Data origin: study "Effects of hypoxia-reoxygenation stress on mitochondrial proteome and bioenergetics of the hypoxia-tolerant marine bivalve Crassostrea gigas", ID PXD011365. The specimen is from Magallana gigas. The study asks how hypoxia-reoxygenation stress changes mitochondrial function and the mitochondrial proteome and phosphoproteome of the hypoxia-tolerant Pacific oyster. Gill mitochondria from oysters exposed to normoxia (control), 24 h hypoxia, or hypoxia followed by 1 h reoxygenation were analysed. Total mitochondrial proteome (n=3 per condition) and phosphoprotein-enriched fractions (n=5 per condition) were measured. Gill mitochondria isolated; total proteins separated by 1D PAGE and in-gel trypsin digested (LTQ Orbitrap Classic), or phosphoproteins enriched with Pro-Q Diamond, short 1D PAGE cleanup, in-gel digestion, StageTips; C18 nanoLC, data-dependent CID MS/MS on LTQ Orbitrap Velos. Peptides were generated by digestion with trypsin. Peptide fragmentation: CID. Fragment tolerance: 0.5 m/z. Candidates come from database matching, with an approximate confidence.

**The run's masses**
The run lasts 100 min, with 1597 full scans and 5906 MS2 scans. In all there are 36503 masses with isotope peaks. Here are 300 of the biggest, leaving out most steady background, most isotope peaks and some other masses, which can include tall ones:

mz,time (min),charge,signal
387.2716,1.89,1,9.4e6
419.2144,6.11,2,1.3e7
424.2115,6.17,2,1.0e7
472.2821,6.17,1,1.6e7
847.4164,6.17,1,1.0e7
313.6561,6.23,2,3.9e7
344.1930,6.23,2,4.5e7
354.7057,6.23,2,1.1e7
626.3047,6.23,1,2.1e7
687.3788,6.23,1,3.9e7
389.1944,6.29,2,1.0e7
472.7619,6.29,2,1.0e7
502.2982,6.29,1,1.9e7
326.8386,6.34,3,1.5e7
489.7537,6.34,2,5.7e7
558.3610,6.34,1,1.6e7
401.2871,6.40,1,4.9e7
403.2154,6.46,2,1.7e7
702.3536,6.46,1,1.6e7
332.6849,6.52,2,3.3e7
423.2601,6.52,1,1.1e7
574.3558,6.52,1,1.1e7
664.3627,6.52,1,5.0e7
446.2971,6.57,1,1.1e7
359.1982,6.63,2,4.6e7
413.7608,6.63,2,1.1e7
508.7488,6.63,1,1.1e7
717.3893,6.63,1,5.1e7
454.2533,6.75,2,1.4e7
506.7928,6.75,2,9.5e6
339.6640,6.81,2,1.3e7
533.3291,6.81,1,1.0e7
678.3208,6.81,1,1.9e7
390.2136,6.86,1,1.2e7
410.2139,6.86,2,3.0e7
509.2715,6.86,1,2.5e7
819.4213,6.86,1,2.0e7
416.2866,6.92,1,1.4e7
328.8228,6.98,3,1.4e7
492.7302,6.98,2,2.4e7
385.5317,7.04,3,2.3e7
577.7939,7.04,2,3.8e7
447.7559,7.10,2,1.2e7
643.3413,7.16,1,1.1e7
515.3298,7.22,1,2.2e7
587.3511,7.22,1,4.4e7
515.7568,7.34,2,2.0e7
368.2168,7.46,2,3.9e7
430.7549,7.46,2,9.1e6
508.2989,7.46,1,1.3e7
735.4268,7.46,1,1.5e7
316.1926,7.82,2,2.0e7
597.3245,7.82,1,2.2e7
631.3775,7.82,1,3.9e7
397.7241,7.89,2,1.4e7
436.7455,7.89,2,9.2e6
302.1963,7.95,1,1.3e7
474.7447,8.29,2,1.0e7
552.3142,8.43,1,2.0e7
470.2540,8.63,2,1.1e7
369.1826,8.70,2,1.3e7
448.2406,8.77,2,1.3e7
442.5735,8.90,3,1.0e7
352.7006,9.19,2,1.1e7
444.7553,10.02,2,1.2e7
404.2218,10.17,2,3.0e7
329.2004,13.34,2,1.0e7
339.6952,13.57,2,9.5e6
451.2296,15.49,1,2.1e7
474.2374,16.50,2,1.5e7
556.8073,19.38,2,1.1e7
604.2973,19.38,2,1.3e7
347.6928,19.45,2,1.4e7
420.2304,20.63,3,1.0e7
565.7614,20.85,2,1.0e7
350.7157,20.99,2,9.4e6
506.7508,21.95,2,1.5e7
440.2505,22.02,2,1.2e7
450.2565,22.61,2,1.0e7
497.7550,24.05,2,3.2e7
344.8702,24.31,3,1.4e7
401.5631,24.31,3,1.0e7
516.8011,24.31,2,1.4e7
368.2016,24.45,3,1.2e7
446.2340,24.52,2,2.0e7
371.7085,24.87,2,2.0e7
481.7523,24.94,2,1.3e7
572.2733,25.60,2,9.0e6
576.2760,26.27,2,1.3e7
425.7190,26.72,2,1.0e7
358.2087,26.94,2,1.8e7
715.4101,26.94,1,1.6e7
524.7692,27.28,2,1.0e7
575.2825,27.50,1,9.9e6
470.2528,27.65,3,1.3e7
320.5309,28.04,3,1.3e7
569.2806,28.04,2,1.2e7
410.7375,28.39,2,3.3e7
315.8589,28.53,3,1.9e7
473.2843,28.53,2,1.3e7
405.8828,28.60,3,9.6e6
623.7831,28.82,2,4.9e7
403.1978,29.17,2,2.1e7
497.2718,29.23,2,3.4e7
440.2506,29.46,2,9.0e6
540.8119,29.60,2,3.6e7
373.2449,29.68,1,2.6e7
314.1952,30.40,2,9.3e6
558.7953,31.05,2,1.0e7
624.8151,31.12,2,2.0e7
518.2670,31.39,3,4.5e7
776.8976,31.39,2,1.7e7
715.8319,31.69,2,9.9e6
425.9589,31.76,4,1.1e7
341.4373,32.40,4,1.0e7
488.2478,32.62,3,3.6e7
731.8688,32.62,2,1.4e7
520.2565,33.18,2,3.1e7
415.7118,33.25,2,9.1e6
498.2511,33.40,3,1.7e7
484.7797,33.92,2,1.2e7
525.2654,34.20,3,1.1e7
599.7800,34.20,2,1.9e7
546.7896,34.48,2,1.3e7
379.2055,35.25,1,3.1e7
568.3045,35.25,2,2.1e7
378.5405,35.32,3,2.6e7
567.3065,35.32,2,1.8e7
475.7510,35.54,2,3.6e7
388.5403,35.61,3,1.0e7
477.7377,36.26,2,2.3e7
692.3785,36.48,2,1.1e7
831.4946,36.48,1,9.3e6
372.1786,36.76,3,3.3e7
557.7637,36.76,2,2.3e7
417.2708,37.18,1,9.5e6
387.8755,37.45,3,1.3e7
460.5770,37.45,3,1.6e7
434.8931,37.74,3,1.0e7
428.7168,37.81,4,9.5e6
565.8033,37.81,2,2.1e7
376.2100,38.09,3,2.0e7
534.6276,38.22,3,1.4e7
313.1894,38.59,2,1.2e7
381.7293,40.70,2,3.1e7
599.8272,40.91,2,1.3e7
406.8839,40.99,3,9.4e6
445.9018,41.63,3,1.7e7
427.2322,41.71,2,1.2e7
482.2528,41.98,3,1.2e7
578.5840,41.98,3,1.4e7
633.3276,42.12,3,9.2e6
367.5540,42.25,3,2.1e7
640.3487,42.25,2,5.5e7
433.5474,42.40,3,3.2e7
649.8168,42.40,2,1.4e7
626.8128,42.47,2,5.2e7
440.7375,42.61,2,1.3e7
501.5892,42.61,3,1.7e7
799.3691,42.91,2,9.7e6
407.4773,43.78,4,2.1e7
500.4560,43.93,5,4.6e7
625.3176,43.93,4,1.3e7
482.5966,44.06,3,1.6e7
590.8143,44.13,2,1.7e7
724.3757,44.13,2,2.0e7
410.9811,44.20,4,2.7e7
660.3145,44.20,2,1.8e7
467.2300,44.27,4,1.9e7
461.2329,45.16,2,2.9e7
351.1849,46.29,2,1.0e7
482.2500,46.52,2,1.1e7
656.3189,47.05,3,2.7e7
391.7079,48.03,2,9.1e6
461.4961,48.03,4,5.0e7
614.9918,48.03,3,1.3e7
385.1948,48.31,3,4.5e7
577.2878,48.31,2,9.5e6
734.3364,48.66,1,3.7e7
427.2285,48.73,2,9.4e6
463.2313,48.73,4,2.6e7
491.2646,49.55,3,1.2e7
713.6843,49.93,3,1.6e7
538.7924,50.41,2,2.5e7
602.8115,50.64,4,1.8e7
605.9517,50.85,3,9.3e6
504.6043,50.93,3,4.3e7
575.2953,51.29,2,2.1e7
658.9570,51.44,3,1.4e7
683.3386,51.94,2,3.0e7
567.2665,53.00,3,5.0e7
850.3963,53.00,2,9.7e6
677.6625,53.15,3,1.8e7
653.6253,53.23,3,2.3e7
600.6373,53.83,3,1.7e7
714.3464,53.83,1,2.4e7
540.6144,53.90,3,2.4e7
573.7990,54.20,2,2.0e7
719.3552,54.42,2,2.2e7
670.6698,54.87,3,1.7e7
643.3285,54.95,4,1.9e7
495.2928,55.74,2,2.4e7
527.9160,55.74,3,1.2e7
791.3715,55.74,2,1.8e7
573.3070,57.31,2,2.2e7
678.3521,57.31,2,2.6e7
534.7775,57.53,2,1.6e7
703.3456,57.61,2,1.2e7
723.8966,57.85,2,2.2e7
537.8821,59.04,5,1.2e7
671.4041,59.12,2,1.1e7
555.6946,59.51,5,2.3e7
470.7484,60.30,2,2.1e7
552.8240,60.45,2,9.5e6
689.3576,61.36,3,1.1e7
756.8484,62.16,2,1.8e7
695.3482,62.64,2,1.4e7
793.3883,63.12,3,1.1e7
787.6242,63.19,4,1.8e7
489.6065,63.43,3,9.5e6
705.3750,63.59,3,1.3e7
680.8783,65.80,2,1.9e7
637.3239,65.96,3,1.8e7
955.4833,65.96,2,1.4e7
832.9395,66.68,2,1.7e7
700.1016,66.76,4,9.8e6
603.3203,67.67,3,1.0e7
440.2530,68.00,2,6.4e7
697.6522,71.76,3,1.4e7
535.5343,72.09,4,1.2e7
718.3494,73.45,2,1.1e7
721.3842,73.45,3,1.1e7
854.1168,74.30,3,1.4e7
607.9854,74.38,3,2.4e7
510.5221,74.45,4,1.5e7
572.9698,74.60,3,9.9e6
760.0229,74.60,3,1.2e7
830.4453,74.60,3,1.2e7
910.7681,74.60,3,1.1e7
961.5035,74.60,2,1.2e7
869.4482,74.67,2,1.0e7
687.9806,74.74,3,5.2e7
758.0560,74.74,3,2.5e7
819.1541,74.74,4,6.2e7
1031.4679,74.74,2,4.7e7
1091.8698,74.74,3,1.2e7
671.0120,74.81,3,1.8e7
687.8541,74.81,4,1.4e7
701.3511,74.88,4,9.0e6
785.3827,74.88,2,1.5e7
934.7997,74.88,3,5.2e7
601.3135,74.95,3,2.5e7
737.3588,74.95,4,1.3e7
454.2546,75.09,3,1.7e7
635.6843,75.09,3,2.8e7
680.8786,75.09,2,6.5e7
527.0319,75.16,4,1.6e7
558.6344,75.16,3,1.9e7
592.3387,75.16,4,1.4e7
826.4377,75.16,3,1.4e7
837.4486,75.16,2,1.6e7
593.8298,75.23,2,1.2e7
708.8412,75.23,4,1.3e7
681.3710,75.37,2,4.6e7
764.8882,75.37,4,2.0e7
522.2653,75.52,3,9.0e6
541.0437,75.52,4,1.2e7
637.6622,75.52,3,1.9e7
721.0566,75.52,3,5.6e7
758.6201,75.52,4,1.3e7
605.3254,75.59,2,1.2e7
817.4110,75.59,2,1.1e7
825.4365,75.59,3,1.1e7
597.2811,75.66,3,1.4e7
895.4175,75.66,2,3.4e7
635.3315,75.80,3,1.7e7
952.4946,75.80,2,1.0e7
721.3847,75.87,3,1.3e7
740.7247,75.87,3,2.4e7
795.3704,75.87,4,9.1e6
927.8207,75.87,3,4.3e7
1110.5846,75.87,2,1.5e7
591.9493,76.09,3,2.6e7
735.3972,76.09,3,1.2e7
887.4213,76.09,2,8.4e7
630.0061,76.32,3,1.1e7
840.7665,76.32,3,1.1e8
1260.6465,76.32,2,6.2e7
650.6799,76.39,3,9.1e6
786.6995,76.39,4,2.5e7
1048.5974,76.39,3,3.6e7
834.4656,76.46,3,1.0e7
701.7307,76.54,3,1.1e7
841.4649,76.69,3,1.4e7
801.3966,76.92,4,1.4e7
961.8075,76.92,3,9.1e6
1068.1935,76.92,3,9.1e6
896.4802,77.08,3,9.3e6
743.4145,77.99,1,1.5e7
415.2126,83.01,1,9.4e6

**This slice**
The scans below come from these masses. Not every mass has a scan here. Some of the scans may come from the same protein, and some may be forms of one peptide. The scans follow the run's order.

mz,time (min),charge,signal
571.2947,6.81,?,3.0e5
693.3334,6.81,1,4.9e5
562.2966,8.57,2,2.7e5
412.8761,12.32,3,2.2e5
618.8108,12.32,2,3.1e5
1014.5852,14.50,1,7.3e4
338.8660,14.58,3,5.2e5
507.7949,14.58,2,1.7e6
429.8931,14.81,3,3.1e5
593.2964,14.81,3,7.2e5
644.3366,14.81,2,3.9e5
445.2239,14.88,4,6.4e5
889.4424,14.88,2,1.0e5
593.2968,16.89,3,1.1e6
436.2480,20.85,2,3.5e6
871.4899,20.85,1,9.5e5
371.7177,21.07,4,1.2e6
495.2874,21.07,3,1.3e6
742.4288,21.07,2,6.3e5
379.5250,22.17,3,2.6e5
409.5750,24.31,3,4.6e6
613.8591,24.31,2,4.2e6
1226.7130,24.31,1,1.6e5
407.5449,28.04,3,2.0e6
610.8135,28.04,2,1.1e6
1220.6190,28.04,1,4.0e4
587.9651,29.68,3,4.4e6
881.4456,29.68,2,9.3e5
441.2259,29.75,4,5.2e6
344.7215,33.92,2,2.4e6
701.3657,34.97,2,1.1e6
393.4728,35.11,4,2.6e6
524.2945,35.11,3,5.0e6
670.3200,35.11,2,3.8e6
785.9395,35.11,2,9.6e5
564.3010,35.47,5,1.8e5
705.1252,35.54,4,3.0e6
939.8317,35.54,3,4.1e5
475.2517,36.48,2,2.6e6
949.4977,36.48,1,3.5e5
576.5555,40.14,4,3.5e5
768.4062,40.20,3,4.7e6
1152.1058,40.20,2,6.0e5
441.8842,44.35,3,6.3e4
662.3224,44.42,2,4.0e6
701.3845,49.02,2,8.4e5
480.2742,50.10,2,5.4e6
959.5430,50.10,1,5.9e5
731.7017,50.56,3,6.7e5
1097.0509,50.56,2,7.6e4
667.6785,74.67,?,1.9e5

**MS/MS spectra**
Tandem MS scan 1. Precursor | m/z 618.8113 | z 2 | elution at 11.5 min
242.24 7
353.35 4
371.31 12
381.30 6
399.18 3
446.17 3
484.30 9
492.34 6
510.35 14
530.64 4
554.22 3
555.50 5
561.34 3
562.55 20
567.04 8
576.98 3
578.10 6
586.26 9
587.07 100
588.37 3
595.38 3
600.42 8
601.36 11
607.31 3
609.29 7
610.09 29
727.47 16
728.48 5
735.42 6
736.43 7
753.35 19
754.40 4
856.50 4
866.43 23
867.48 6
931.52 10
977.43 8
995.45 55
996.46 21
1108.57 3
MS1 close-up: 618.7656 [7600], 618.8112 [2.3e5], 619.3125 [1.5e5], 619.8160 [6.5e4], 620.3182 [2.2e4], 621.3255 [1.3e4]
Interpretation: LKEIQDEM(+15.99)SK
Conf.: confident, 99%
Alternatives: none found
Protein: UspA domain-containing protein (A0A8W8LQ90, Magallana gigas)
Peak labels:
242.24,b2
353.35,b3-H2O
371.31,b3
381.30,y3
484.30,b4
492.34,y4-H2O
510.35,y4
562.55,y9²⁺
595.38,b5-NH3
607.31,y5-H2O
610.09,prec-H2O²⁺
727.47,b6
728.48,b6 M+1
735.42,y6-H2O
736.43,y6-NH3
753.35,y6
754.40,y6 M+1
856.50,b7
866.43,y7
867.48,y7 M+1
977.43,y8-H2O
995.45,y8
996.46,y8 M+1

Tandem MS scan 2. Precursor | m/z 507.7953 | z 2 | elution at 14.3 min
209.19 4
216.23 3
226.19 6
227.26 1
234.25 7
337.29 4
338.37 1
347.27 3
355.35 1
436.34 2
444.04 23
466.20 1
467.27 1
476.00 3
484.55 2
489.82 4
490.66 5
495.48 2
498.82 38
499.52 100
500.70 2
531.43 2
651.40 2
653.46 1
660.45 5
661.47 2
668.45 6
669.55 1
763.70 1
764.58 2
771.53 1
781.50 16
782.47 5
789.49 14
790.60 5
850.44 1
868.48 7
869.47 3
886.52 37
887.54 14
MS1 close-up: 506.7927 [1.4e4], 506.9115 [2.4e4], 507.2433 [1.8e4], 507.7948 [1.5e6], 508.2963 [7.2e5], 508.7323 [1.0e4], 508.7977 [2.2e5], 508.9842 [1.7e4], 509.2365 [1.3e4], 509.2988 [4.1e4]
Interpretation: KPEEAIISK
Conf.: confident, 99%
Alternatives: none found
Protein: UspA domain-containing protein (A0A8W8LQ90, Magallana gigas)
Peak labels:
209.19,b2-NH3
216.23,y2-H2O
226.19,b2
234.25,y2
337.29,b3-H2O
347.27,y3
444.04,y8²⁺
498.82,prec-H2O²⁺
531.43,y5
660.45,y6
661.47,y6 M+1
668.45,b6
669.55,b6 M+1
781.50,b7
782.47,b7 M+1
789.49,y7
790.60,y7 M+1
886.52,y8
887.54,y8 M+1

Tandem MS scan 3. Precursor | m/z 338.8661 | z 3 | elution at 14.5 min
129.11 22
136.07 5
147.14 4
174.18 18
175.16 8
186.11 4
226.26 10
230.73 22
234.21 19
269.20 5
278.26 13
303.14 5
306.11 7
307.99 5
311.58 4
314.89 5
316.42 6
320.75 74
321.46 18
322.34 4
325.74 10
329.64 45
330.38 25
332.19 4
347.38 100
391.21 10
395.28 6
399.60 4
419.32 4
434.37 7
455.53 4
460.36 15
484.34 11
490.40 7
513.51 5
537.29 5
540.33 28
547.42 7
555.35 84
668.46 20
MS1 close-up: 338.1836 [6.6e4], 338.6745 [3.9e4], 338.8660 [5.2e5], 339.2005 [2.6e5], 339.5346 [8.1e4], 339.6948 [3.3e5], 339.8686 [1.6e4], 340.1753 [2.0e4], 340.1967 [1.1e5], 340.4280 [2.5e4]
Same neutral mass as scan 2, in a different charge state and at about the same time. The peaks in common include that scan's b2, b6, y2 and y3.
Interpretation: KPEEAIISK
Conf.: confident, 99%
Alternatives: none found
Protein: UspA domain-containing protein (A0A8W8LQ90, Magallana gigas)
Peak labels:
129.11,y1-H2O
147.14,y1
174.18,y3²⁺
226.26,b2
230.73,y4²⁺
234.21,y2
269.20,b5-H2O²⁺
278.26,b5²⁺
325.74,b6-H2O²⁺
347.38,y3
391.21,b7²⁺
395.28,y7²⁺
460.36,y4
484.34,b4
555.35,b5
668.46,b6

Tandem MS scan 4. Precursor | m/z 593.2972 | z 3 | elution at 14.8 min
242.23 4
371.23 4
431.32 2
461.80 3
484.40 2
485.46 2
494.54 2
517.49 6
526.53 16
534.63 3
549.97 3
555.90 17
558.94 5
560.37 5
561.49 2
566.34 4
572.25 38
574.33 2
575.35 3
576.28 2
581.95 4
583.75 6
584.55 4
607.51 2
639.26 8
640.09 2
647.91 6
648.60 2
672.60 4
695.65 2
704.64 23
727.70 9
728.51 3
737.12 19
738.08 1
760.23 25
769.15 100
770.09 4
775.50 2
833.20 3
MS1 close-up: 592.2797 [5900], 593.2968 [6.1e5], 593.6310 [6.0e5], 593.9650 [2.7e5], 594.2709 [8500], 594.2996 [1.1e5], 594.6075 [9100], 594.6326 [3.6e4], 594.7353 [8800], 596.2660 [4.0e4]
Compared with scan 1, the neutral mass is about 541.26 Da heavier. The peaks in common include scan 1's b2, b3 and b6. Moved by the same mass, divided by the ion's charge: that scan's y9²⁺ to 833.20 (y13²⁺ here).
Interpretation: LKEIQDEM(+15.99)SKEQQR
Conf.: confident, 99%
Alternatives: none found
Protein: UspA domain-containing protein (A0A8W8LQ90, Magallana gigas)
Peak labels:
242.23,b2
371.23,b3
461.80,y7²⁺
526.53,y8²⁺
555.90,y13³⁺
560.37,y4
561.49,y4 M+1
583.75,y9²⁺
639.26,y10-H2O²⁺ or y10-NH3²⁺
647.91,y10²⁺
704.64,y11²⁺
727.70,b6
728.51,b6 M+1
760.23,y12-H2O²⁺ or y12-NH3²⁺
769.15,y12²⁺
833.20,y13²⁺

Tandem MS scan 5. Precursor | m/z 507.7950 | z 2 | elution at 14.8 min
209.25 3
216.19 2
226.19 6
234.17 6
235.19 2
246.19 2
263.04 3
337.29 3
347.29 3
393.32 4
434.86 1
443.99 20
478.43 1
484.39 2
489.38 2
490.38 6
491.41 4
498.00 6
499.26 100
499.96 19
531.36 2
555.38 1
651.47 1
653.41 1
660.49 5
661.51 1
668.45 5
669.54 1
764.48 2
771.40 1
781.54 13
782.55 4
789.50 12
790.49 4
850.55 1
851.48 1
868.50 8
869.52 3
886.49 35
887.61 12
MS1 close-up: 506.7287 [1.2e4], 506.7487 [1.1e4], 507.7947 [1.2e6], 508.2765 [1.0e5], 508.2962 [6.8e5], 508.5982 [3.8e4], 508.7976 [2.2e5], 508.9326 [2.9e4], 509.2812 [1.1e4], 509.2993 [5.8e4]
Same precursor as scan 2. Shared peaks include that scan's b7, y2, y3, y5, y6, y7, y8 and y8²⁺.
Interpretation: KPEEAIISK
Conf.: confident, 99%
Alternatives: none found
Protein: UspA domain-containing protein (A0A8W8LQ90, Magallana gigas)
Peak labels:
209.25,b2-NH3
216.19,y2-H2O
226.19,b2
234.17,y2
337.29,b3-H2O
347.29,y3
443.99,y8²⁺
499.26,prec-H2O²⁺
531.36,y5
660.49,y6
661.51,y6 M+1
668.45,b6
669.54,b6 M+1
781.54,b7
782.55,b7 M+1
789.50,y7
790.49,y7 M+1
850.55,b8-H2O
886.49,y8
887.61,y8 M+1

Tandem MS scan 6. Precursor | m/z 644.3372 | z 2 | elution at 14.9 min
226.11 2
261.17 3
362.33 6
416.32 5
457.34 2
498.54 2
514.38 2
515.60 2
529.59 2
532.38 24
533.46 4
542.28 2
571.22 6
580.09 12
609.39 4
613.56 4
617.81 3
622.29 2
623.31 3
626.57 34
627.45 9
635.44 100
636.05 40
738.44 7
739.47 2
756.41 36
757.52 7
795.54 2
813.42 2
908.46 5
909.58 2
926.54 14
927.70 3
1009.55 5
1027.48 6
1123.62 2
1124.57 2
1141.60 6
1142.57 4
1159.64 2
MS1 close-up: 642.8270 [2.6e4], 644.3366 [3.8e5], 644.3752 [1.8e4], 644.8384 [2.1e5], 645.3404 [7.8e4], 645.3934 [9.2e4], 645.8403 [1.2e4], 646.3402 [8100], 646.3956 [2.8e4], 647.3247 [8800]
Interpretation: EQQRVDGLTNK
Conf.: confident, 99%
Alternatives: none found
Protein: UspA domain-containing protein (A0A8W8LQ90, Magallana gigas)
Peak labels:
261.17,y2
362.33,y3
457.34,y4-H2O
532.38,y5
533.46,y5 M+1
542.28,b4
580.09,y10²⁺
623.31,b5-H2O
635.44,prec-H2O²⁺
738.44,b6-H2O
756.41,b6
757.52,b6 M+1
813.42,b7
908.46,b8-H2O
926.54,b8
927.70,b8 M+1
1009.55,b9-H2O
1027.48,b9
1123.62,b10-H2O
1124.57,b10-NH3

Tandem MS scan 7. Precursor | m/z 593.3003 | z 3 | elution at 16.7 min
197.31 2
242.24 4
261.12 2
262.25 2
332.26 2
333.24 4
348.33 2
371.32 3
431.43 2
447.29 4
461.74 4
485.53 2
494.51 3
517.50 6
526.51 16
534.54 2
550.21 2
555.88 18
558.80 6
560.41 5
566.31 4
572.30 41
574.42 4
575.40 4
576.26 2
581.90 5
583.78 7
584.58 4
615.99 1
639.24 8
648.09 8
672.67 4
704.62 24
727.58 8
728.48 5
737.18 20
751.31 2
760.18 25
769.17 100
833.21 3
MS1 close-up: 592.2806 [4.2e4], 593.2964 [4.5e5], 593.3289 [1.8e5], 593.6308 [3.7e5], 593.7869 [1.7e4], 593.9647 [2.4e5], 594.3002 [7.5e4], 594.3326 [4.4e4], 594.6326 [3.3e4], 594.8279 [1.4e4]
The same precursor as scan 4, but 2 min later. The peaks in common include that scan's y7²⁺, y8²⁺, y9²⁺, y10²⁺, y11²⁺, y12²⁺, y13²⁺ and y13³⁺.
Interpretation: LKEIQDEM(+15.99)SKEQQR
Conf.: fairly confident, 90%
Alternatives: none found
Protein: UspA domain-containing protein (A0A8W8LQ90, Magallana gigas)
Peak labels:
242.24,b2
371.32,b3
431.43,y3
461.74,y7²⁺
526.51,y8²⁺
555.88,y13³⁺
560.41,y4
583.78,y9²⁺
639.24,y10-H2O²⁺ or y10-NH3²⁺
648.09,y10²⁺
704.62,y11²⁺
727.58,b6
728.48,b6 M+1
760.18,y12-H2O²⁺
769.17,y12²⁺
833.21,y13²⁺

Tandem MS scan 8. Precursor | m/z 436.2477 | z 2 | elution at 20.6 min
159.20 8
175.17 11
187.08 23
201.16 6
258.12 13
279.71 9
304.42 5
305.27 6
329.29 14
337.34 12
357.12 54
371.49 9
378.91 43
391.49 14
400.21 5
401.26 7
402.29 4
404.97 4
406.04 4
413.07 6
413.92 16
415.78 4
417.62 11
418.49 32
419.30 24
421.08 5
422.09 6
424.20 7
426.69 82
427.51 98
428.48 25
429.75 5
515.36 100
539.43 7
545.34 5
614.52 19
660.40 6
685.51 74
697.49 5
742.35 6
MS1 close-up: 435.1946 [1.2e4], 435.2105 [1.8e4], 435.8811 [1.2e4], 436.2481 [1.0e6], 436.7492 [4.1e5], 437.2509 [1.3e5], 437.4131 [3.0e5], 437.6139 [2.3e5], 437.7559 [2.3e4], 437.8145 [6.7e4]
Interpretation: GEAVPITGK
Conf.: fairly confident, 85%
Alternatives: none found
Protein: UspA domain-containing protein (A0A8W8LQ90, Magallana gigas)
Peak labels:
159.20,a2
187.08,b2
258.12,b3
305.27,y3
357.12,b4
400.21,y4-H2O
401.26,y4-NH3
418.49,y4
427.51,prec-H2O²⁺
515.36,y5
539.43,a6
614.52,y6
685.51,y7
697.49,a8

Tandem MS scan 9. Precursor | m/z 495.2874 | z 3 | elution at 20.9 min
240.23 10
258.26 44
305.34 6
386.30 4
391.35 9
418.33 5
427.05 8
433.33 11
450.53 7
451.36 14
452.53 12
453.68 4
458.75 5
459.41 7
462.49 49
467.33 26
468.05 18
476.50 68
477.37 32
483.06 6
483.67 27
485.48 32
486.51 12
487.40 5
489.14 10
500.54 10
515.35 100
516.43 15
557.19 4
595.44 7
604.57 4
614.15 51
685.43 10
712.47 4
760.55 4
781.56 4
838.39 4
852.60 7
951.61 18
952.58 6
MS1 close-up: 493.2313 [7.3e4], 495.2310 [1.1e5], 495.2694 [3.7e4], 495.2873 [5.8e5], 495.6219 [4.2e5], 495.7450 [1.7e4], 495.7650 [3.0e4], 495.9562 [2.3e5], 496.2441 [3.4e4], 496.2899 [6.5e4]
Against scan 8, the neutral mass is about 612.36 Da heavier. Recurring here: that scan's y3, y4, y5 and y7.
Interpretation: EKNIKGEAVPITGK
Conf.: confident, 99%
Alternatives: none found
Protein: UspA domain-containing protein (A0A8W8LQ90, Magallana gigas)
Peak labels:
240.23,b2-H2O
258.26,b2
305.34,y3
391.35,b7-H2O²⁺
418.33,y4
467.33,b4-H2O
476.50,b9-H2O²⁺
485.48,b9²⁺ or b4
500.54,y10²⁺
515.35,y5
516.43,y5 M+1
557.19,y11²⁺
595.44,b5-H2O
614.15,y12²⁺
685.43,y7
951.61,b9-H2O

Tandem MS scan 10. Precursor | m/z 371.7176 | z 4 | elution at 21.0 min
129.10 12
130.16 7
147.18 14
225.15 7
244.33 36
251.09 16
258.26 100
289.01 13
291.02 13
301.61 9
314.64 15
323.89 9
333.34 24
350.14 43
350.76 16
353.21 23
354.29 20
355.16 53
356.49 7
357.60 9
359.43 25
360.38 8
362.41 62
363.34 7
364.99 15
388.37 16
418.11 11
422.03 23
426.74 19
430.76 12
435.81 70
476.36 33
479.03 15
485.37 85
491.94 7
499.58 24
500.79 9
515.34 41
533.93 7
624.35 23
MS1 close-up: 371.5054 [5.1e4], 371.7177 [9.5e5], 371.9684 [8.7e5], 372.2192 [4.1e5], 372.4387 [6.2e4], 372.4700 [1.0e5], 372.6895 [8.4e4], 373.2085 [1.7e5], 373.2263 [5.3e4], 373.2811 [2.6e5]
Interpretation: EKNIKGEAVPITGK
Conf.: fairly confident, 90%
Alternatives: none found
Protein: UspA domain-containing protein (A0A8W8LQ90, Magallana gigas)
Peak labels:
129.10,y1-H2O
147.18,y1
258.26,b2
356.49,b10³⁺
435.81,b8²⁺
476.36,b9-H2O²⁺
485.37,b4 or b9²⁺
515.34,y5
533.93,b10²⁺

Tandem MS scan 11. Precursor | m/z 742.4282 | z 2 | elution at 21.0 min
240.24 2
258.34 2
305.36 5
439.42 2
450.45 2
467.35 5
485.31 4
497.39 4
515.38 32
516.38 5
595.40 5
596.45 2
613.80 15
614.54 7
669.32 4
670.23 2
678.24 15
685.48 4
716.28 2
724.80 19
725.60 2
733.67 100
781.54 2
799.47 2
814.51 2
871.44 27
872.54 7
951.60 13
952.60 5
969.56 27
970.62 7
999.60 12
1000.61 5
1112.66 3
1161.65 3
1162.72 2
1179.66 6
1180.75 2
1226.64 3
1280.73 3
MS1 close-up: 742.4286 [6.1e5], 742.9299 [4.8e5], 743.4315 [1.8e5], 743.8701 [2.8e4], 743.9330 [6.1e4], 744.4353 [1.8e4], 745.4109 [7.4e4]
The same neutral mass as scan 9, in a different charge state and at about the same time. The peaks in common include that scan's y3, y5, y7 and y12²⁺.
Interpretation: EKNIKGEAVPITGK
Conf.: confident, 99%
Alternatives: none found
Protein: UspA domain-containing protein (A0A8W8LQ90, Magallana gigas)
Peak labels:
240.24,b2-H2O
305.36,y3
467.35,b4-H2O
485.31,b4
497.39,y5-H2O
515.38,y5
516.38,y5 M+1
595.40,b5-H2O
613.80,y12²⁺
614.54,y6
678.24,y13²⁺
685.48,y7
733.67,prec-H2O²⁺
781.54,b7-H2O
799.47,b7
814.51,y8
871.44,y9
872.54,y9 M+1
951.60,b9-H2O
969.56,b9
970.62,b9 M+1
999.60,y10
1000.61,y10 M+1
1112.66,y11
1161.65,b11-H2O
1179.66,b11
1180.75,b11 M+1
1226.64,y12
1280.73,b12

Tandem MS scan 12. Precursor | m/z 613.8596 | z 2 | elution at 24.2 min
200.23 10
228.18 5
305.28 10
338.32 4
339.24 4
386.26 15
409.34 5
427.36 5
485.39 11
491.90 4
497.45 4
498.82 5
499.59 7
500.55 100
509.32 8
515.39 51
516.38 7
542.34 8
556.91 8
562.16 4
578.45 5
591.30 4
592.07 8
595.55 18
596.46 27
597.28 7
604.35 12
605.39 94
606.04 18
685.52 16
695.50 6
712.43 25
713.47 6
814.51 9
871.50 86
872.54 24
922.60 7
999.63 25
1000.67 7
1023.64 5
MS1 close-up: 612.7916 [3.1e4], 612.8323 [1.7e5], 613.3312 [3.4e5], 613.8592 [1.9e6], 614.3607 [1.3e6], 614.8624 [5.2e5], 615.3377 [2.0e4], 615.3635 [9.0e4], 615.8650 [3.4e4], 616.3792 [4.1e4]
Compared with scan 9, the neutral mass is about 257.14 Da lighter. The peaks in common include that scan's y3, y5, y7, y10²⁺ and y11²⁺.
Interpretation: NIKGEAVPITGK
Conf.: confident, 99%
Alternatives: none found
Protein: UspA domain-containing protein (A0A8W8LQ90, Magallana gigas)
Peak labels:
200.23,a2
228.18,b2
305.28,y3
338.32,b3-H2O
427.36,y9-H2O²⁺
497.45,y5-H2O
500.55,y10²⁺
515.39,y5
516.38,y5 M+1
542.34,b5
556.91,y11²⁺
596.46,y6-H2O
597.28,y6-H2O M+1
685.52,y7
695.50,b7-NH3
712.43,b7
713.47,b7 M+1
814.51,y8
871.50,y9
872.54,y9 M+1
922.60,b9
999.63,y10
1000.67,y10 M+1
1023.64,b10

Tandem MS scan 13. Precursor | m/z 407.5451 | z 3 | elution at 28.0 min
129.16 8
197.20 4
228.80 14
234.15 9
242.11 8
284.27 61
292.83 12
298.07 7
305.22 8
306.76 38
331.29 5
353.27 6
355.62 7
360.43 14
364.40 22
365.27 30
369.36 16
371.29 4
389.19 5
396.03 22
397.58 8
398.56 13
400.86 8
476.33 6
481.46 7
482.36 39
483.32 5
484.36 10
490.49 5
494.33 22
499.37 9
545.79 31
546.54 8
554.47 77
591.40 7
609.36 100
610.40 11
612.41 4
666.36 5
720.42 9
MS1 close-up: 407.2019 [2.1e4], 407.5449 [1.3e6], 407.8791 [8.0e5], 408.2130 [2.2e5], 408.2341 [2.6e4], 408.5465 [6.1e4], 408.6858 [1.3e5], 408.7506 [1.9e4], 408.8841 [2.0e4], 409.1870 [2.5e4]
Relative to scan 1, this peptide measures about 15.99 Da lighter. The peaks in common include that scan's b2, b3 and b4. Shifted by that mass, divided by the ion's charge: scan 1's y3 to 365.27, y4 to 494.33, y9²⁺ to 554.47.
Interpretation: LKEIQDEMSK
Conf.: confident, 99%
Alternatives: none found
Protein: UspA domain-containing protein (A0A8W8LQ90, Magallana gigas)
Peak labels:
129.16,y1-H2O
234.15,y2
242.11,b2
305.22,y5²⁺
306.76,b5²⁺
353.27,b3-H2O
360.43,y6-H2O²⁺
364.40,b6²⁺
365.27,y3
369.36,y6²⁺
371.29,b3
476.33,y4-H2O
481.46,y8-H2O²⁺
484.36,b4
490.49,y8²⁺
494.33,y4
554.47,y9²⁺
591.40,y5-H2O
609.36,y5
610.40,y5 M+1
612.41,b5

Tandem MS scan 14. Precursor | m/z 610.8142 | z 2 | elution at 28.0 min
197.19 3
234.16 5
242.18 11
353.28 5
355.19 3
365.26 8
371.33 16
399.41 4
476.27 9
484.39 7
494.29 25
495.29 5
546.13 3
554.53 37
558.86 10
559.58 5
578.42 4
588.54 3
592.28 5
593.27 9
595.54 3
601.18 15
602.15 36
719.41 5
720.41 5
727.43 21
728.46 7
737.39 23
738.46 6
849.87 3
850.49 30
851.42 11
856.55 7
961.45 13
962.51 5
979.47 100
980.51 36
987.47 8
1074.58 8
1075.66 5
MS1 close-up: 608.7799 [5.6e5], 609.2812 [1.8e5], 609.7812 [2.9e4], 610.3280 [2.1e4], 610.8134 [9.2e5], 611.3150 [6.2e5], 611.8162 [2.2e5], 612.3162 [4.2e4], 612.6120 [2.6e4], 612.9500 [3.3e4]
Same neutral mass as scan 13, at another charge and at about the same time. The peaks in common include that scan's b2, b3, b4, y2, y3, y4 and y9²⁺.
Interpretation: LKEIQDEMSK
Conf.: confident, 99%
Alternatives: none found
Protein: UspA domain-containing protein (A0A8W8LQ90, Magallana gigas)
Peak labels:
234.16,y2
242.18,b2
353.28,b3-H2O
365.26,y3
371.33,b3
476.27,y4-H2O
484.39,b4
494.29,y4
495.29,y4 M+1
554.53,y9²⁺
592.28,y5-NH3
595.54,b5-NH3
602.15,prec-H2O²⁺
719.41,y6-H2O
720.41,y6-NH3
727.43,b6
728.46,b6 M+1
737.39,y6
738.46,y6 M+1
850.49,y7
851.42,y7 M+1
856.55,b7
961.45,y8-H2O
979.47,y8
980.51,y8 M+1
987.47,b8
1074.58,b9
1075.66,b9 M+1

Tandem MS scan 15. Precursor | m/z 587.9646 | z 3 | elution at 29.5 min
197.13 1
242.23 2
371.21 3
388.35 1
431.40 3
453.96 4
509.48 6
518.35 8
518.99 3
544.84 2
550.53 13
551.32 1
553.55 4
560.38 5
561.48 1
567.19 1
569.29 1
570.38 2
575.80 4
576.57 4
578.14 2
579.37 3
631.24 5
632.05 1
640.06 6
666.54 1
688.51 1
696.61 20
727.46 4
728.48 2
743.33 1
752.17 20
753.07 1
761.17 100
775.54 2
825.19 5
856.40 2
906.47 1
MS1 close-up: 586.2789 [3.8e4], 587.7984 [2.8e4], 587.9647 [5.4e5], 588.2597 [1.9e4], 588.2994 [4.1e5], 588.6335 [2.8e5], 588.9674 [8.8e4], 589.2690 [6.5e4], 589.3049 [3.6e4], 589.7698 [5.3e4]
Compared with scan 4, the neutral mass is about 16.00 Da lighter. Shared peaks include that scan's b2, b3, b6 and y4. Shifted by that mass, divided by the ion's charge: scan 4's y7²⁺ to 453.96, y8²⁺ to 518.35, y9²⁺ to 575.80, y10²⁺ to 640.06, y11²⁺ to 696.61.
Interpretation: LKEIQDEMSKEQQR
Conf.: confident, 99%
Alternatives: none found
Protein: UspA domain-containing protein (A0A8W8LQ90, Magallana gigas)
Peak labels:
242.23,b2
371.21,b3
431.40,y3
453.96,y7²⁺
509.48,y8-H2O²⁺
518.35,y8²⁺
550.53,y13³⁺
560.38,y4
561.48,y4 M+1
575.80,y9²⁺
640.06,y10²⁺
696.61,y11²⁺
727.46,b6
728.48,b6 M+1
752.17,y12-H2O²⁺
761.17,y12²⁺
825.19,y13²⁺
906.47,y7

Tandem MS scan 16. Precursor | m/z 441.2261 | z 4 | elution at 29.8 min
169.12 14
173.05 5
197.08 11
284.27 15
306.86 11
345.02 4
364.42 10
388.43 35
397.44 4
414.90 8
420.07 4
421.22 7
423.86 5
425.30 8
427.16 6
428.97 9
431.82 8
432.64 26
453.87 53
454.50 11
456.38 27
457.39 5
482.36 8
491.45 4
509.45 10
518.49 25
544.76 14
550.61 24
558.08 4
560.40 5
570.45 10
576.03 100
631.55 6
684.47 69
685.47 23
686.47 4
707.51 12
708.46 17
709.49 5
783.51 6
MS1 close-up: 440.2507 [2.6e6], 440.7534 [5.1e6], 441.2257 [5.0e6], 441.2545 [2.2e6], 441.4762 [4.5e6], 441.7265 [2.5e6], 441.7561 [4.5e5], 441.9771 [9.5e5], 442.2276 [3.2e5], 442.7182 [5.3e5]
Same neutral mass as scan 15, in a different charge state and at about the same time. The peaks in common include that scan's y4, y7²⁺, y8²⁺, y9²⁺ and y13³⁺.
Interpretation: LKEIQDEMSKEQQR
Conf.: confident, 99%
Alternatives: none found
Protein: UspA domain-containing protein (A0A8W8LQ90, Magallana gigas)
Peak labels:
306.86,b5²⁺
364.42,b6²⁺
388.43,y6²⁺
427.16,y10³⁺
428.97,b7²⁺
453.87,y7²⁺
456.38,a4
509.45,y8-H2O²⁺
518.49,y8²⁺
550.61,y13³⁺
560.40,y4
576.03,y9²⁺

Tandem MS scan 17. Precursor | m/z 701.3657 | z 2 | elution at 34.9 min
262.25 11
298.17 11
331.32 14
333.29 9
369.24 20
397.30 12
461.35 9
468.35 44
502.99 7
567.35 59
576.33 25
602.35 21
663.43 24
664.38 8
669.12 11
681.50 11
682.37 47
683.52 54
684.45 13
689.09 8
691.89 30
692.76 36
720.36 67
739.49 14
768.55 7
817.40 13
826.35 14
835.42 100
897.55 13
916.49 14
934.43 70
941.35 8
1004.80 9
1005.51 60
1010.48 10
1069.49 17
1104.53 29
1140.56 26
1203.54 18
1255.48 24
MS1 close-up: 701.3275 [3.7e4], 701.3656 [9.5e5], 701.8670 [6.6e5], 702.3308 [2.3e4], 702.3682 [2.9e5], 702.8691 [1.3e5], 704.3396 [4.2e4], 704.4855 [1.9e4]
Interpretation: VVVVAVDGSDQADK
Conf.: confident, 99%
Alternatives: none found
Protein: UspA domain-containing protein (A0A8W8LQ90, Magallana gigas)
Peak labels:
262.25,y2
298.17,b3
333.29,y3
369.24,a4
397.30,b4
461.35,y4
468.35,b5
567.35,b6
576.33,y5
602.35,y12²⁺
663.43,y6
682.37,b7
692.76,prec-H2O²⁺
720.36,y7
739.49,b8
817.40,y8-H2O
826.35,b9
835.42,y8
916.49,y9-H2O
934.43,y9
941.35,b10
1005.51,y10
1069.49,b11
1104.53,y11
1140.56,b12
1203.54,y12
1255.48,b13

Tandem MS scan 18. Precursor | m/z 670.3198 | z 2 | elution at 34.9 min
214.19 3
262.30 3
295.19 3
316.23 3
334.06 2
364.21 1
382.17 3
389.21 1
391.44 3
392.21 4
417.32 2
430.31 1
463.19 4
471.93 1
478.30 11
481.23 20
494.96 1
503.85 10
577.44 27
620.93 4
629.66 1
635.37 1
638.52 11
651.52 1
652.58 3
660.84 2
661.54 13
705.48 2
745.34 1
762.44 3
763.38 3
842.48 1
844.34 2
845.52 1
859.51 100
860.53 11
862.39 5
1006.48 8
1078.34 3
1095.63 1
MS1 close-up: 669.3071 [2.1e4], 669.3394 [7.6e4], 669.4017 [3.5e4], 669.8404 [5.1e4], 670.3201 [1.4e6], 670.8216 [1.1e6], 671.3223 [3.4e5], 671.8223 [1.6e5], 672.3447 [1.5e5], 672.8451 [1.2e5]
Interpretation: VSFM(+15.99)PGQVSESR
Conf.: confident, 99%
Alternatives: none found
Protein: UspA domain-containing protein (A0A8W8LQ90, Magallana gigas)
Peak labels:
262.30,y2
316.23,b3-H2O
334.06,b3
391.44,y3
463.19,b4-H2O
478.30,y4
481.23,b4
503.85,y9²⁺
577.44,y5
620.93,y11²⁺
635.37,b6
661.54,prec-H2O²⁺
705.48,y6
762.44,y7
763.38,b7
859.51,y8
860.53,y8 M+1
862.39,b8
1006.48,y9
1078.34,b10

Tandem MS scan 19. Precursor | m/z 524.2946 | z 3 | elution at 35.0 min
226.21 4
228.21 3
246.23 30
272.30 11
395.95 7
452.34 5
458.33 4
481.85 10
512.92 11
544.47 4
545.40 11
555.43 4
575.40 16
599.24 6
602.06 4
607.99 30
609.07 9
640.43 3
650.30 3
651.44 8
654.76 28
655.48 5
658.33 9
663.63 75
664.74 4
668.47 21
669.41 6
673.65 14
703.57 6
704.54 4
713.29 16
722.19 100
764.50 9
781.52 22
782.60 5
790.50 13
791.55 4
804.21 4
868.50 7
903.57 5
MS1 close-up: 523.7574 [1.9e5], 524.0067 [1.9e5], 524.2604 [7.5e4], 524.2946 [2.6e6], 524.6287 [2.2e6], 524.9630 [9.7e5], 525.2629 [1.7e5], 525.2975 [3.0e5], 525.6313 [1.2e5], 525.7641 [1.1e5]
Against scan 3, the neutral mass is about 556.29 Da heavier. Recurring here: that scan's b2, b5 and b6. Moved by the same mass, divided by the ion's charge: that scan's y1 to 703.57 (y6 here), y2 to 790.50 (y7 here), y3 to 903.57 (y8 here), y3²⁺ to 452.34 (y8²⁺ here), y7²⁺ to 673.65 (y12²⁺ here).
Interpretation: KPEEAIISKAEEVK
Conf.: confident, 99%
Alternatives: none found
Protein: UspA domain-containing protein (A0A8W8LQ90, Magallana gigas)
Peak labels:
226.21,b2
228.21,y2-H2O
246.23,y2
395.95,y7²⁺
452.34,y8²⁺
481.85,y13³⁺
544.47,y10²⁺
555.43,b5
575.40,y5
640.43,a6
651.44,b6-NH3
663.63,b12²⁺
668.47,b6
669.41,b6 M+1
673.65,y12²⁺
703.57,y6
713.29,b13²⁺ or y13-H2O²⁺
722.19,y13²⁺
764.50,b7-NH3
781.52,b7
782.60,b7 M+1
790.50,y7
791.55,y7 M+1
868.50,b8
903.57,y8

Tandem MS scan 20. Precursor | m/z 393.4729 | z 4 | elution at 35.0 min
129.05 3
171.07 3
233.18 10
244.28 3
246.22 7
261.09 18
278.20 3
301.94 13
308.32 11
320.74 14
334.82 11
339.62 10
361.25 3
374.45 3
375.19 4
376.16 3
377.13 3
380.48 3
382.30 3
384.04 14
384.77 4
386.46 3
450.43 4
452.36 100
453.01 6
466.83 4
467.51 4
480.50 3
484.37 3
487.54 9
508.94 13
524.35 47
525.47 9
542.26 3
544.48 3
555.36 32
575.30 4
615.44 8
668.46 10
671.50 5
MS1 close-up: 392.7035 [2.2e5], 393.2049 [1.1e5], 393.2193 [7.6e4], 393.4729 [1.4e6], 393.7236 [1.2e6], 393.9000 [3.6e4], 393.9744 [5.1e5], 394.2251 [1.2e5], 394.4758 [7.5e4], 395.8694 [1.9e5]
The same neutral mass as scan 19, in a different charge state and at about the same time. The peaks in common include scan 19's b5, b6, y2, y5, y8²⁺ and y10²⁺.
Interpretation: KPEEAIISKAEEVK
Conf.: fairly confident, 90%
Alternatives: none found
Protein: UspA domain-containing protein (A0A8W8LQ90, Magallana gigas)
Peak labels:
246.22,y2
278.20,b5²⁺
301.94,y8³⁺
334.82,b6²⁺
339.62,y9³⁺
375.19,y3
452.36,y8²⁺
484.37,b4
508.94,y9²⁺
544.48,y10²⁺
555.36,b5
575.30,y5
668.46,b6

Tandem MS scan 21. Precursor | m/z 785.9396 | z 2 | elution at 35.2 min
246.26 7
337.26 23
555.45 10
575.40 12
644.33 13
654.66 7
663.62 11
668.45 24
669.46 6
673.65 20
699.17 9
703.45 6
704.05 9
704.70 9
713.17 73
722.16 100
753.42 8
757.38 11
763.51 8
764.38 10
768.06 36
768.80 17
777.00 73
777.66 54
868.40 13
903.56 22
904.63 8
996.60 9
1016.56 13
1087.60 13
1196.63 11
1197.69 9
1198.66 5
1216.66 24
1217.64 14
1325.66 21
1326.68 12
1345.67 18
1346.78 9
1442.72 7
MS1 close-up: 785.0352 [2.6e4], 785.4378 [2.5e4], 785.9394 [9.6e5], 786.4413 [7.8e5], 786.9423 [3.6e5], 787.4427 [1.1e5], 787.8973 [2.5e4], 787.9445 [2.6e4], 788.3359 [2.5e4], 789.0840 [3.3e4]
Same neutral mass as scan 20, in a different charge state and at about the same time. The peaks in common include scan 20's b5, b6, y2 and y5.
Interpretation: KPEEAIISKAEEVK
Conf.: confident, 99%
Alternatives: none found
Protein: UspA domain-containing protein (A0A8W8LQ90, Magallana gigas)
Peak labels:
246.26,y2
337.26,b3-H2O
555.45,b5
575.40,y5
663.62,b12²⁺
668.45,b6
669.46,b6 M+1
673.65,y12²⁺
703.45,y6
713.17,b13²⁺ or y13-H2O²⁺
722.16,y13²⁺
753.42,a7
763.51,b7-H2O
764.38,b7-NH3
777.00,prec-H2O²⁺
868.40,b8
903.56,y8
904.63,y8 M+1
996.60,b9
1016.56,y9
1087.60,y10
1196.63,b11
1197.69,b11 M+1
1216.66,y11
1217.64,y11 M+1
1325.66,b12
1326.68,b12 M+1
1345.67,y12
1346.78,y12 M+1
1442.72,y13

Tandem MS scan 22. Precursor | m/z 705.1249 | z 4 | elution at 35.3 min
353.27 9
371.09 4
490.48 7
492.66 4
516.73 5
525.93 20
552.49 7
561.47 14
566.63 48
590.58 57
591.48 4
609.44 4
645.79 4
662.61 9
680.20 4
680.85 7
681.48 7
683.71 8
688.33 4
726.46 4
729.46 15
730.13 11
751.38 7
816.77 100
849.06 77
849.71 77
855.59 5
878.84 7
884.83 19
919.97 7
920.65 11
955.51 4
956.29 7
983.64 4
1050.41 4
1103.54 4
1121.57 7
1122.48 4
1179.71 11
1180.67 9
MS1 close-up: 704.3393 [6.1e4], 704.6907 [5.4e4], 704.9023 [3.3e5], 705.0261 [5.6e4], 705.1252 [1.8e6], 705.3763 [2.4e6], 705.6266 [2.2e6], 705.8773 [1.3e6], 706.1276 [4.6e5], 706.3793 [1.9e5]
Interpretation: LASVPSGGPAAAAAPAAGASAAAPAEAKKEEK
Conf.: fairly confident, 90%
Alternatives: none found
Protein: Large ribosomal subunit protein P2 (CGI_10015200, K1QVV8, Magallana gigas)
Peak labels:
353.27,b4-H2O
371.09,b4
525.93,b13²⁺
561.47,b14²⁺
566.63,y18³⁺
680.85,b17²⁺
729.46,y15²⁺
816.77,y28³⁺
849.06,y18²⁺
884.83,y19²⁺
919.97,y20²⁺
955.51,y21²⁺
1050.41,b13
1121.57,b14
1122.48,b14 M+1

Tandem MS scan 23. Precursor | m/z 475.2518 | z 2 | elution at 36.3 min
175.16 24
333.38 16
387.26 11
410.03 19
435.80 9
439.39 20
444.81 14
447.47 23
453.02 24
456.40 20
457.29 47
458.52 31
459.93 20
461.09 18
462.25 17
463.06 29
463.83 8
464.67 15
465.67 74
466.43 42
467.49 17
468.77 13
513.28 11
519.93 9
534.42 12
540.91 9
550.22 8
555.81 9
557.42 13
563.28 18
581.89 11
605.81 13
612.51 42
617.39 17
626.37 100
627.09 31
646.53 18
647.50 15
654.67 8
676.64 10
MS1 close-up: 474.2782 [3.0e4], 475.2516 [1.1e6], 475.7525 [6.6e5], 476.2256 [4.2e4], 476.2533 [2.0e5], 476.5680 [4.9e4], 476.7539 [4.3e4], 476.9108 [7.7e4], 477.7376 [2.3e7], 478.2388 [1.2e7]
Interpretation: AAMIVMGTR
Conf.: fairly confident, 85%
Alternatives: none found
Protein: UspA domain-containing protein (A0A8W8LQ90, Magallana gigas)
Peak labels:
175.16,y1
333.38,y3
387.26,b4
563.28,y5
617.39,b6

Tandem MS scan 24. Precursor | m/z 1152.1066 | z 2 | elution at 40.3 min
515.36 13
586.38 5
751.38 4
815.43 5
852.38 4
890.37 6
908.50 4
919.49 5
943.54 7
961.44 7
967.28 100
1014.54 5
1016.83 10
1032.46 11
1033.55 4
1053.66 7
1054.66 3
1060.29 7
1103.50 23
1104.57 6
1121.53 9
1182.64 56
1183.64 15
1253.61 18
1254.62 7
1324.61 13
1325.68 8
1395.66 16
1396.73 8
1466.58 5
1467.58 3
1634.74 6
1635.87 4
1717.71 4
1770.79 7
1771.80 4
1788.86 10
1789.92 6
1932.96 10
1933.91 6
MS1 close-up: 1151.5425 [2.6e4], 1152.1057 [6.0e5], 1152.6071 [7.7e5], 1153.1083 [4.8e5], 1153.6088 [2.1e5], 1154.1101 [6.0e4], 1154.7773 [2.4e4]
Interpretation: LASVPSGGPAAAAAPAAGASAAAPAEAK
Conf.: confident, 99%
Alternatives: none found
Protein: Large ribosomal subunit protein P2 (CGI_10015200, K1QVV8, Magallana gigas)
Peak labels:
515.36,y5
586.38,y6
815.43,y9
890.37,b11-H2O
908.50,b11
943.54,y11
961.44,b12-H2O
967.28,y24²⁺
1014.54,y12
1016.83,y25²⁺
1032.46,b13-H2O
1033.55,b13-H2O M+1
1103.50,b14-H2O
1121.53,b14
1182.64,y14
1183.64,y14 M+1
1253.61,y15
1254.62,y15 M+1
1324.61,y16
1325.68,y16 M+1
1395.66,y17
1396.73,y17 M+1
1466.58,y18
1467.58,y18 M+1
1634.74,y20
1635.87,y20 M+1
1717.71,b22
1770.79,b23-H2O
1771.80,b23-H2O M+1
1788.86,b23
1789.92,b23 M+1
1932.96,y24
1933.91,y24 M+1

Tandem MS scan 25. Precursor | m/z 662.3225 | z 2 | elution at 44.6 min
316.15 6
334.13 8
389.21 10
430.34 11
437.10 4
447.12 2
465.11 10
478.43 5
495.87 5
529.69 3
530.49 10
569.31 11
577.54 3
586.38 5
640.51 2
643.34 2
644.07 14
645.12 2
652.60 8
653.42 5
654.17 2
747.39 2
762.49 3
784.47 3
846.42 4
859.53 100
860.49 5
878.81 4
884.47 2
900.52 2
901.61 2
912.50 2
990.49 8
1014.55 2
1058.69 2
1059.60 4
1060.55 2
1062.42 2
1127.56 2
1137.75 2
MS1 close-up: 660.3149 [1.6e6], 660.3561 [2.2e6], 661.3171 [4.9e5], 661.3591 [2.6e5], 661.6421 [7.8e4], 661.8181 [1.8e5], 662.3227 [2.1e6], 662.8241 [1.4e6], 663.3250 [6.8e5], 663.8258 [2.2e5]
Against scan 18, this peptide measures about 15.99 Da lighter. Recurring here: scan 18's b3, y4, y5, y7 and y8. Shifted by that mass: scan 18's b4 to 465.11, b7 to 747.39, b8 to 846.42, b10 to 1062.42, y9 to 990.49.
Interpretation: VSFMPGQVSESR
Conf.: confident, 99%
Alternatives: none found
Protein: UspA domain-containing protein (A0A8W8LQ90, Magallana gigas)
Peak labels:
316.15,b3-H2O
334.13,b3
430.34,y8²⁺
447.12,b4-H2O
465.11,b4
478.43,y4
495.87,y9²⁺
569.31,y10²⁺
577.54,y5
747.39,b7
762.49,y7
846.42,b8
859.53,y8
860.49,y8 M+1
990.49,y9
1062.42,b10
1137.75,y10

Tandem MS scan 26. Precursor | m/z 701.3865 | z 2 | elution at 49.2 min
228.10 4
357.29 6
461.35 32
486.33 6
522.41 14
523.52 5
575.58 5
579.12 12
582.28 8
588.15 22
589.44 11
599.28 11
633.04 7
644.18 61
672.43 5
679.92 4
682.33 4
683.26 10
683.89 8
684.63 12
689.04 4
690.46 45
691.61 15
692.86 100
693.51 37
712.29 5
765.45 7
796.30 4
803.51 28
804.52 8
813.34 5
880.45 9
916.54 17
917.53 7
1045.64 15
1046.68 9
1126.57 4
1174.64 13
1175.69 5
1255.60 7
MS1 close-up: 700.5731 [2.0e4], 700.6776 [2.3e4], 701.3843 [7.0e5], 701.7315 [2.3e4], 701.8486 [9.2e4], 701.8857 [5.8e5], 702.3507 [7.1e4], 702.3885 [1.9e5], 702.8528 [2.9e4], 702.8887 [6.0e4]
Interpretation: NLEELITKGQEK
Conf.: confident, 99%
Alternatives: none found
Protein: Large ribosomal subunit protein P2 (CGI_10015200, K1QVV8, Magallana gigas)
Peak labels:
228.10,b2
357.29,b3
461.35,y4
486.33,b4
579.12,y10-H2O²⁺
582.28,b5-NH3
588.15,y10²⁺
589.44,y5
599.28,b5
644.18,y11²⁺
672.43,y6-H2O
690.46,y6
691.61,y6 M+1
692.86,prec-H2O²⁺
712.29,b6
803.51,y7
804.52,y7 M+1
813.34,b7
916.54,y8
917.53,y8 M+1
1045.64,y9
1046.68,y9 M+1
1126.57,b10
1174.64,y10
1175.69,y10 M+1
1255.60,b11

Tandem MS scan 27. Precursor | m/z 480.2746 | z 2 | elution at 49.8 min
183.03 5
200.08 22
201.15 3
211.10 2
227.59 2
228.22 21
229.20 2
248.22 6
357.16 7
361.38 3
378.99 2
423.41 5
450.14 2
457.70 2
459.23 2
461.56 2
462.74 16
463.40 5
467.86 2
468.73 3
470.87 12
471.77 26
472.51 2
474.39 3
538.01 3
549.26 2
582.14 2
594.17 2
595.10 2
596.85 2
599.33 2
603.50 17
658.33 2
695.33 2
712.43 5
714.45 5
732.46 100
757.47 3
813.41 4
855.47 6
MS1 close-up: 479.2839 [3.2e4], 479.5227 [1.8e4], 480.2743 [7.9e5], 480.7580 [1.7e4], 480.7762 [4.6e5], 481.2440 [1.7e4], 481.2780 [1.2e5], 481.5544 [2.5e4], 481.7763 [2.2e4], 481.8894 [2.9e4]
Against scan 26, this peptide measures about 442.22 Da lighter. Shared peaks include that scan's b2, b3, b5, b6 and b7. Moved by the same mass: that scan's y6 to 248.22 (y2 here), y7 to 361.38 (y3 here), y8 to 474.39 (y4 here), y9 to 603.50 (y5 here), y10 to 732.46 (y6 here).
Interpretation: NLEELITK
Conf.: confident, 99%
Alternatives: none found
Protein: Large ribosomal subunit protein P2 (CGI_10015200, K1QVV8, Magallana gigas)
Peak labels:
200.08,a2
211.10,b2-NH3
228.22,b2
248.22,y2
357.16,b3
361.38,y3
423.41,y7²⁺
470.87,prec-H2O²⁺
474.39,y4
599.33,b5
603.50,y5
695.33,b6-NH3
712.43,b6
714.45,y6-H2O
732.46,y6
813.41,b7

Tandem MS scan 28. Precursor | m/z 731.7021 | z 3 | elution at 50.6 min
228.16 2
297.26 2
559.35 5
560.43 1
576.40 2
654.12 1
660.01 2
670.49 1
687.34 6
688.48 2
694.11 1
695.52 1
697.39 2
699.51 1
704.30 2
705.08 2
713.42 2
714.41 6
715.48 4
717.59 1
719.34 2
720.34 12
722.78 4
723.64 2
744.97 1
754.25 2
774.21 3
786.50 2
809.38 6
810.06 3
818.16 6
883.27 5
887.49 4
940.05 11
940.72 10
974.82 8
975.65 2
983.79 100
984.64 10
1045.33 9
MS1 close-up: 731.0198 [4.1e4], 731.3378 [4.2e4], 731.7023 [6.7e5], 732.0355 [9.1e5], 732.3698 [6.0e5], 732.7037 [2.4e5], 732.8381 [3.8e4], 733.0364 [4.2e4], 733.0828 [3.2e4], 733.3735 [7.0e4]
Interpretation: NLSNFAVEGDKMTVQPSVEK
Conf.: confident, 99%
Alternatives: none found
Protein: ES1-like protein, mitochondrial (CGI_10018508, K1RPZ2, Magallana gigas)
Peak labels:
660.01,y12²⁺
687.34,y6
688.48,y6 M+1
774.21,y14²⁺
818.16,b15²⁺
883.27,y16²⁺
887.49,y8
940.05,y17²⁺
983.79,y18²⁺

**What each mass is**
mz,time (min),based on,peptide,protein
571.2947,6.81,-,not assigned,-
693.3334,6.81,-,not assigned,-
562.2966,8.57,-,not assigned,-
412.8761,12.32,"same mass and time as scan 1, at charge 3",LKEIQDEM(+15.99)SK,UspA domain-containing protein (A0A8W8LQ90)
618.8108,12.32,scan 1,LKEIQDEM(+15.99)SK,UspA domain-containing protein (A0A8W8LQ90)
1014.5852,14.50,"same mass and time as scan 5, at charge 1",KPEEAIISK,UspA domain-containing protein (A0A8W8LQ90)
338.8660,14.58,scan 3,KPEEAIISK,UspA domain-containing protein (A0A8W8LQ90)
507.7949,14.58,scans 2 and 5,KPEEAIISK,UspA domain-containing protein (A0A8W8LQ90)
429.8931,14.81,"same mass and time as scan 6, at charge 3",EQQRVDGLTNK,UspA domain-containing protein (A0A8W8LQ90)
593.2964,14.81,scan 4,LKEIQDEM(+15.99)SKEQQR,UspA domain-containing protein (A0A8W8LQ90)
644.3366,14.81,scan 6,EQQRVDGLTNK,UspA domain-containing protein (A0A8W8LQ90)
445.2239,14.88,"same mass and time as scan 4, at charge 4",LKEIQDEM(+15.99)SKEQQR,UspA domain-containing protein (A0A8W8LQ90)
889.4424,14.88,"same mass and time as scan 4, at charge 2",LKEIQDEM(+15.99)SKEQQR,UspA domain-containing protein (A0A8W8LQ90)
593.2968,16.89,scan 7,LKEIQDEM(+15.99)SKEQQR,UspA domain-containing protein (A0A8W8LQ90)
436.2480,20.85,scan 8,GEAVPITGK,UspA domain-containing protein (A0A8W8LQ90)
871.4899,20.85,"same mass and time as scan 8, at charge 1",GEAVPITGK,UspA domain-containing protein (A0A8W8LQ90)
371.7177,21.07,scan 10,EKNIKGEAVPITGK,UspA domain-containing protein (A0A8W8LQ90)
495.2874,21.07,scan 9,EKNIKGEAVPITGK,UspA domain-containing protein (A0A8W8LQ90)
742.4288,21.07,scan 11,EKNIKGEAVPITGK,UspA domain-containing protein (A0A8W8LQ90)
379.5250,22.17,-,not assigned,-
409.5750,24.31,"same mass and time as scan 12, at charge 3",NIKGEAVPITGK,UspA domain-containing protein (A0A8W8LQ90)
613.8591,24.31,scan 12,NIKGEAVPITGK,UspA domain-containing protein (A0A8W8LQ90)
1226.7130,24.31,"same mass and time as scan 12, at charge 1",NIKGEAVPITGK,UspA domain-containing protein (A0A8W8LQ90)
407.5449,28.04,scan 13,LKEIQDEMSK,UspA domain-containing protein (A0A8W8LQ90)
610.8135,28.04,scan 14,LKEIQDEMSK,UspA domain-containing protein (A0A8W8LQ90)
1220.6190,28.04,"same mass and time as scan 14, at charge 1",LKEIQDEMSK,UspA domain-containing protein (A0A8W8LQ90)
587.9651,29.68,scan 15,LKEIQDEMSKEQQR,UspA domain-containing protein (A0A8W8LQ90)
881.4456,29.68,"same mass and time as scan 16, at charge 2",LKEIQDEMSKEQQR,UspA domain-containing protein (A0A8W8LQ90)
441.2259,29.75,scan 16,LKEIQDEMSKEQQR,UspA domain-containing protein (A0A8W8LQ90)
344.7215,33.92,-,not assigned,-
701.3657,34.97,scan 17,VVVVAVDGSDQADK,UspA domain-containing protein (A0A8W8LQ90)
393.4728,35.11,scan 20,KPEEAIISKAEEVK,UspA domain-containing protein (A0A8W8LQ90)
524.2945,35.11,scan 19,KPEEAIISKAEEVK,UspA domain-containing protein (A0A8W8LQ90)
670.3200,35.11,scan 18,VSFM(+15.99)PGQVSESR,UspA domain-containing protein (A0A8W8LQ90)
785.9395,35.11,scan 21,KPEEAIISKAEEVK,UspA domain-containing protein (A0A8W8LQ90)
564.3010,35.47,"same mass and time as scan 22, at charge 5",LASVPSGGPAAAAAPAAGASAAAPAEAKKEEK,Large ribosomal subunit protein P2 (K1QVV8)
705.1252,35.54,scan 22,LASVPSGGPAAAAAPAAGASAAAPAEAKKEEK,Large ribosomal subunit protein P2 (K1QVV8)
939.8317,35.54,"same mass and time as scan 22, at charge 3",LASVPSGGPAAAAAPAAGASAAAPAEAKKEEK,Large ribosomal subunit protein P2 (K1QVV8)
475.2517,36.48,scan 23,AAMIVMGTR,UspA domain-containing protein (A0A8W8LQ90)
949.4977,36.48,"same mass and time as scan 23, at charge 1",AAMIVMGTR,UspA domain-containing protein (A0A8W8LQ90)
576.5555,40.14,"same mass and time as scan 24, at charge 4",LASVPSGGPAAAAAPAAGASAAAPAEAK,Large ribosomal subunit protein P2 (K1QVV8)
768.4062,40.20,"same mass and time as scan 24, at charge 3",LASVPSGGPAAAAAPAAGASAAAPAEAK,Large ribosomal subunit protein P2 (K1QVV8)
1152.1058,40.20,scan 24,LASVPSGGPAAAAAPAAGASAAAPAEAK,Large ribosomal subunit protein P2 (K1QVV8)
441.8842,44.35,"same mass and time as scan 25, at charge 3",VSFMPGQVSESR,UspA domain-containing protein (A0A8W8LQ90)
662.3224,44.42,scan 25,VSFMPGQVSESR,UspA domain-containing protein (A0A8W8LQ90)
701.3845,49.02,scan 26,NLEELITKGQEK,Large ribosomal subunit protein P2 (K1QVV8)
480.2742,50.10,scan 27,NLEELITK,Large ribosomal subunit protein P2 (K1QVV8)
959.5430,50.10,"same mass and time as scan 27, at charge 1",NLEELITK,Large ribosomal subunit protein P2 (K1QVV8)
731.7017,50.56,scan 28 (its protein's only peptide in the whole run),NLSNFAVEGDKMTVQPSVEK,"ES1-like protein, mitochondrial (K1RPZ2) (rests on one peptide)"
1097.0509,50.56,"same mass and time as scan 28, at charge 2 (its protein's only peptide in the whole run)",NLSNFAVEGDKMTVQPSVEK,"ES1-like protein, mitochondrial (K1RPZ2) (rests on one peptide)"
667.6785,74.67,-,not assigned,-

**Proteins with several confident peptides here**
- Scans 1, 2, 3, 4, 5, 6, 7, 8, 9, 10, 11, 12, 13, 14, 15, 16, 17, 18, 19, 20, 21, 23 and 25: 11 peptides of UspA domain-containing protein (A0A8W8LQ90, Magallana gigas). These scans cover residues 5-18, 44-76 and 83-119 of its 149 residues.
- Scans 22, 24, 26 and 27: 4 peptides of Large ribosomal subunit protein P2 (CGI_10015200, K1QVV8, Magallana gigas). These scans cover residues 98-141 of its 160 residues.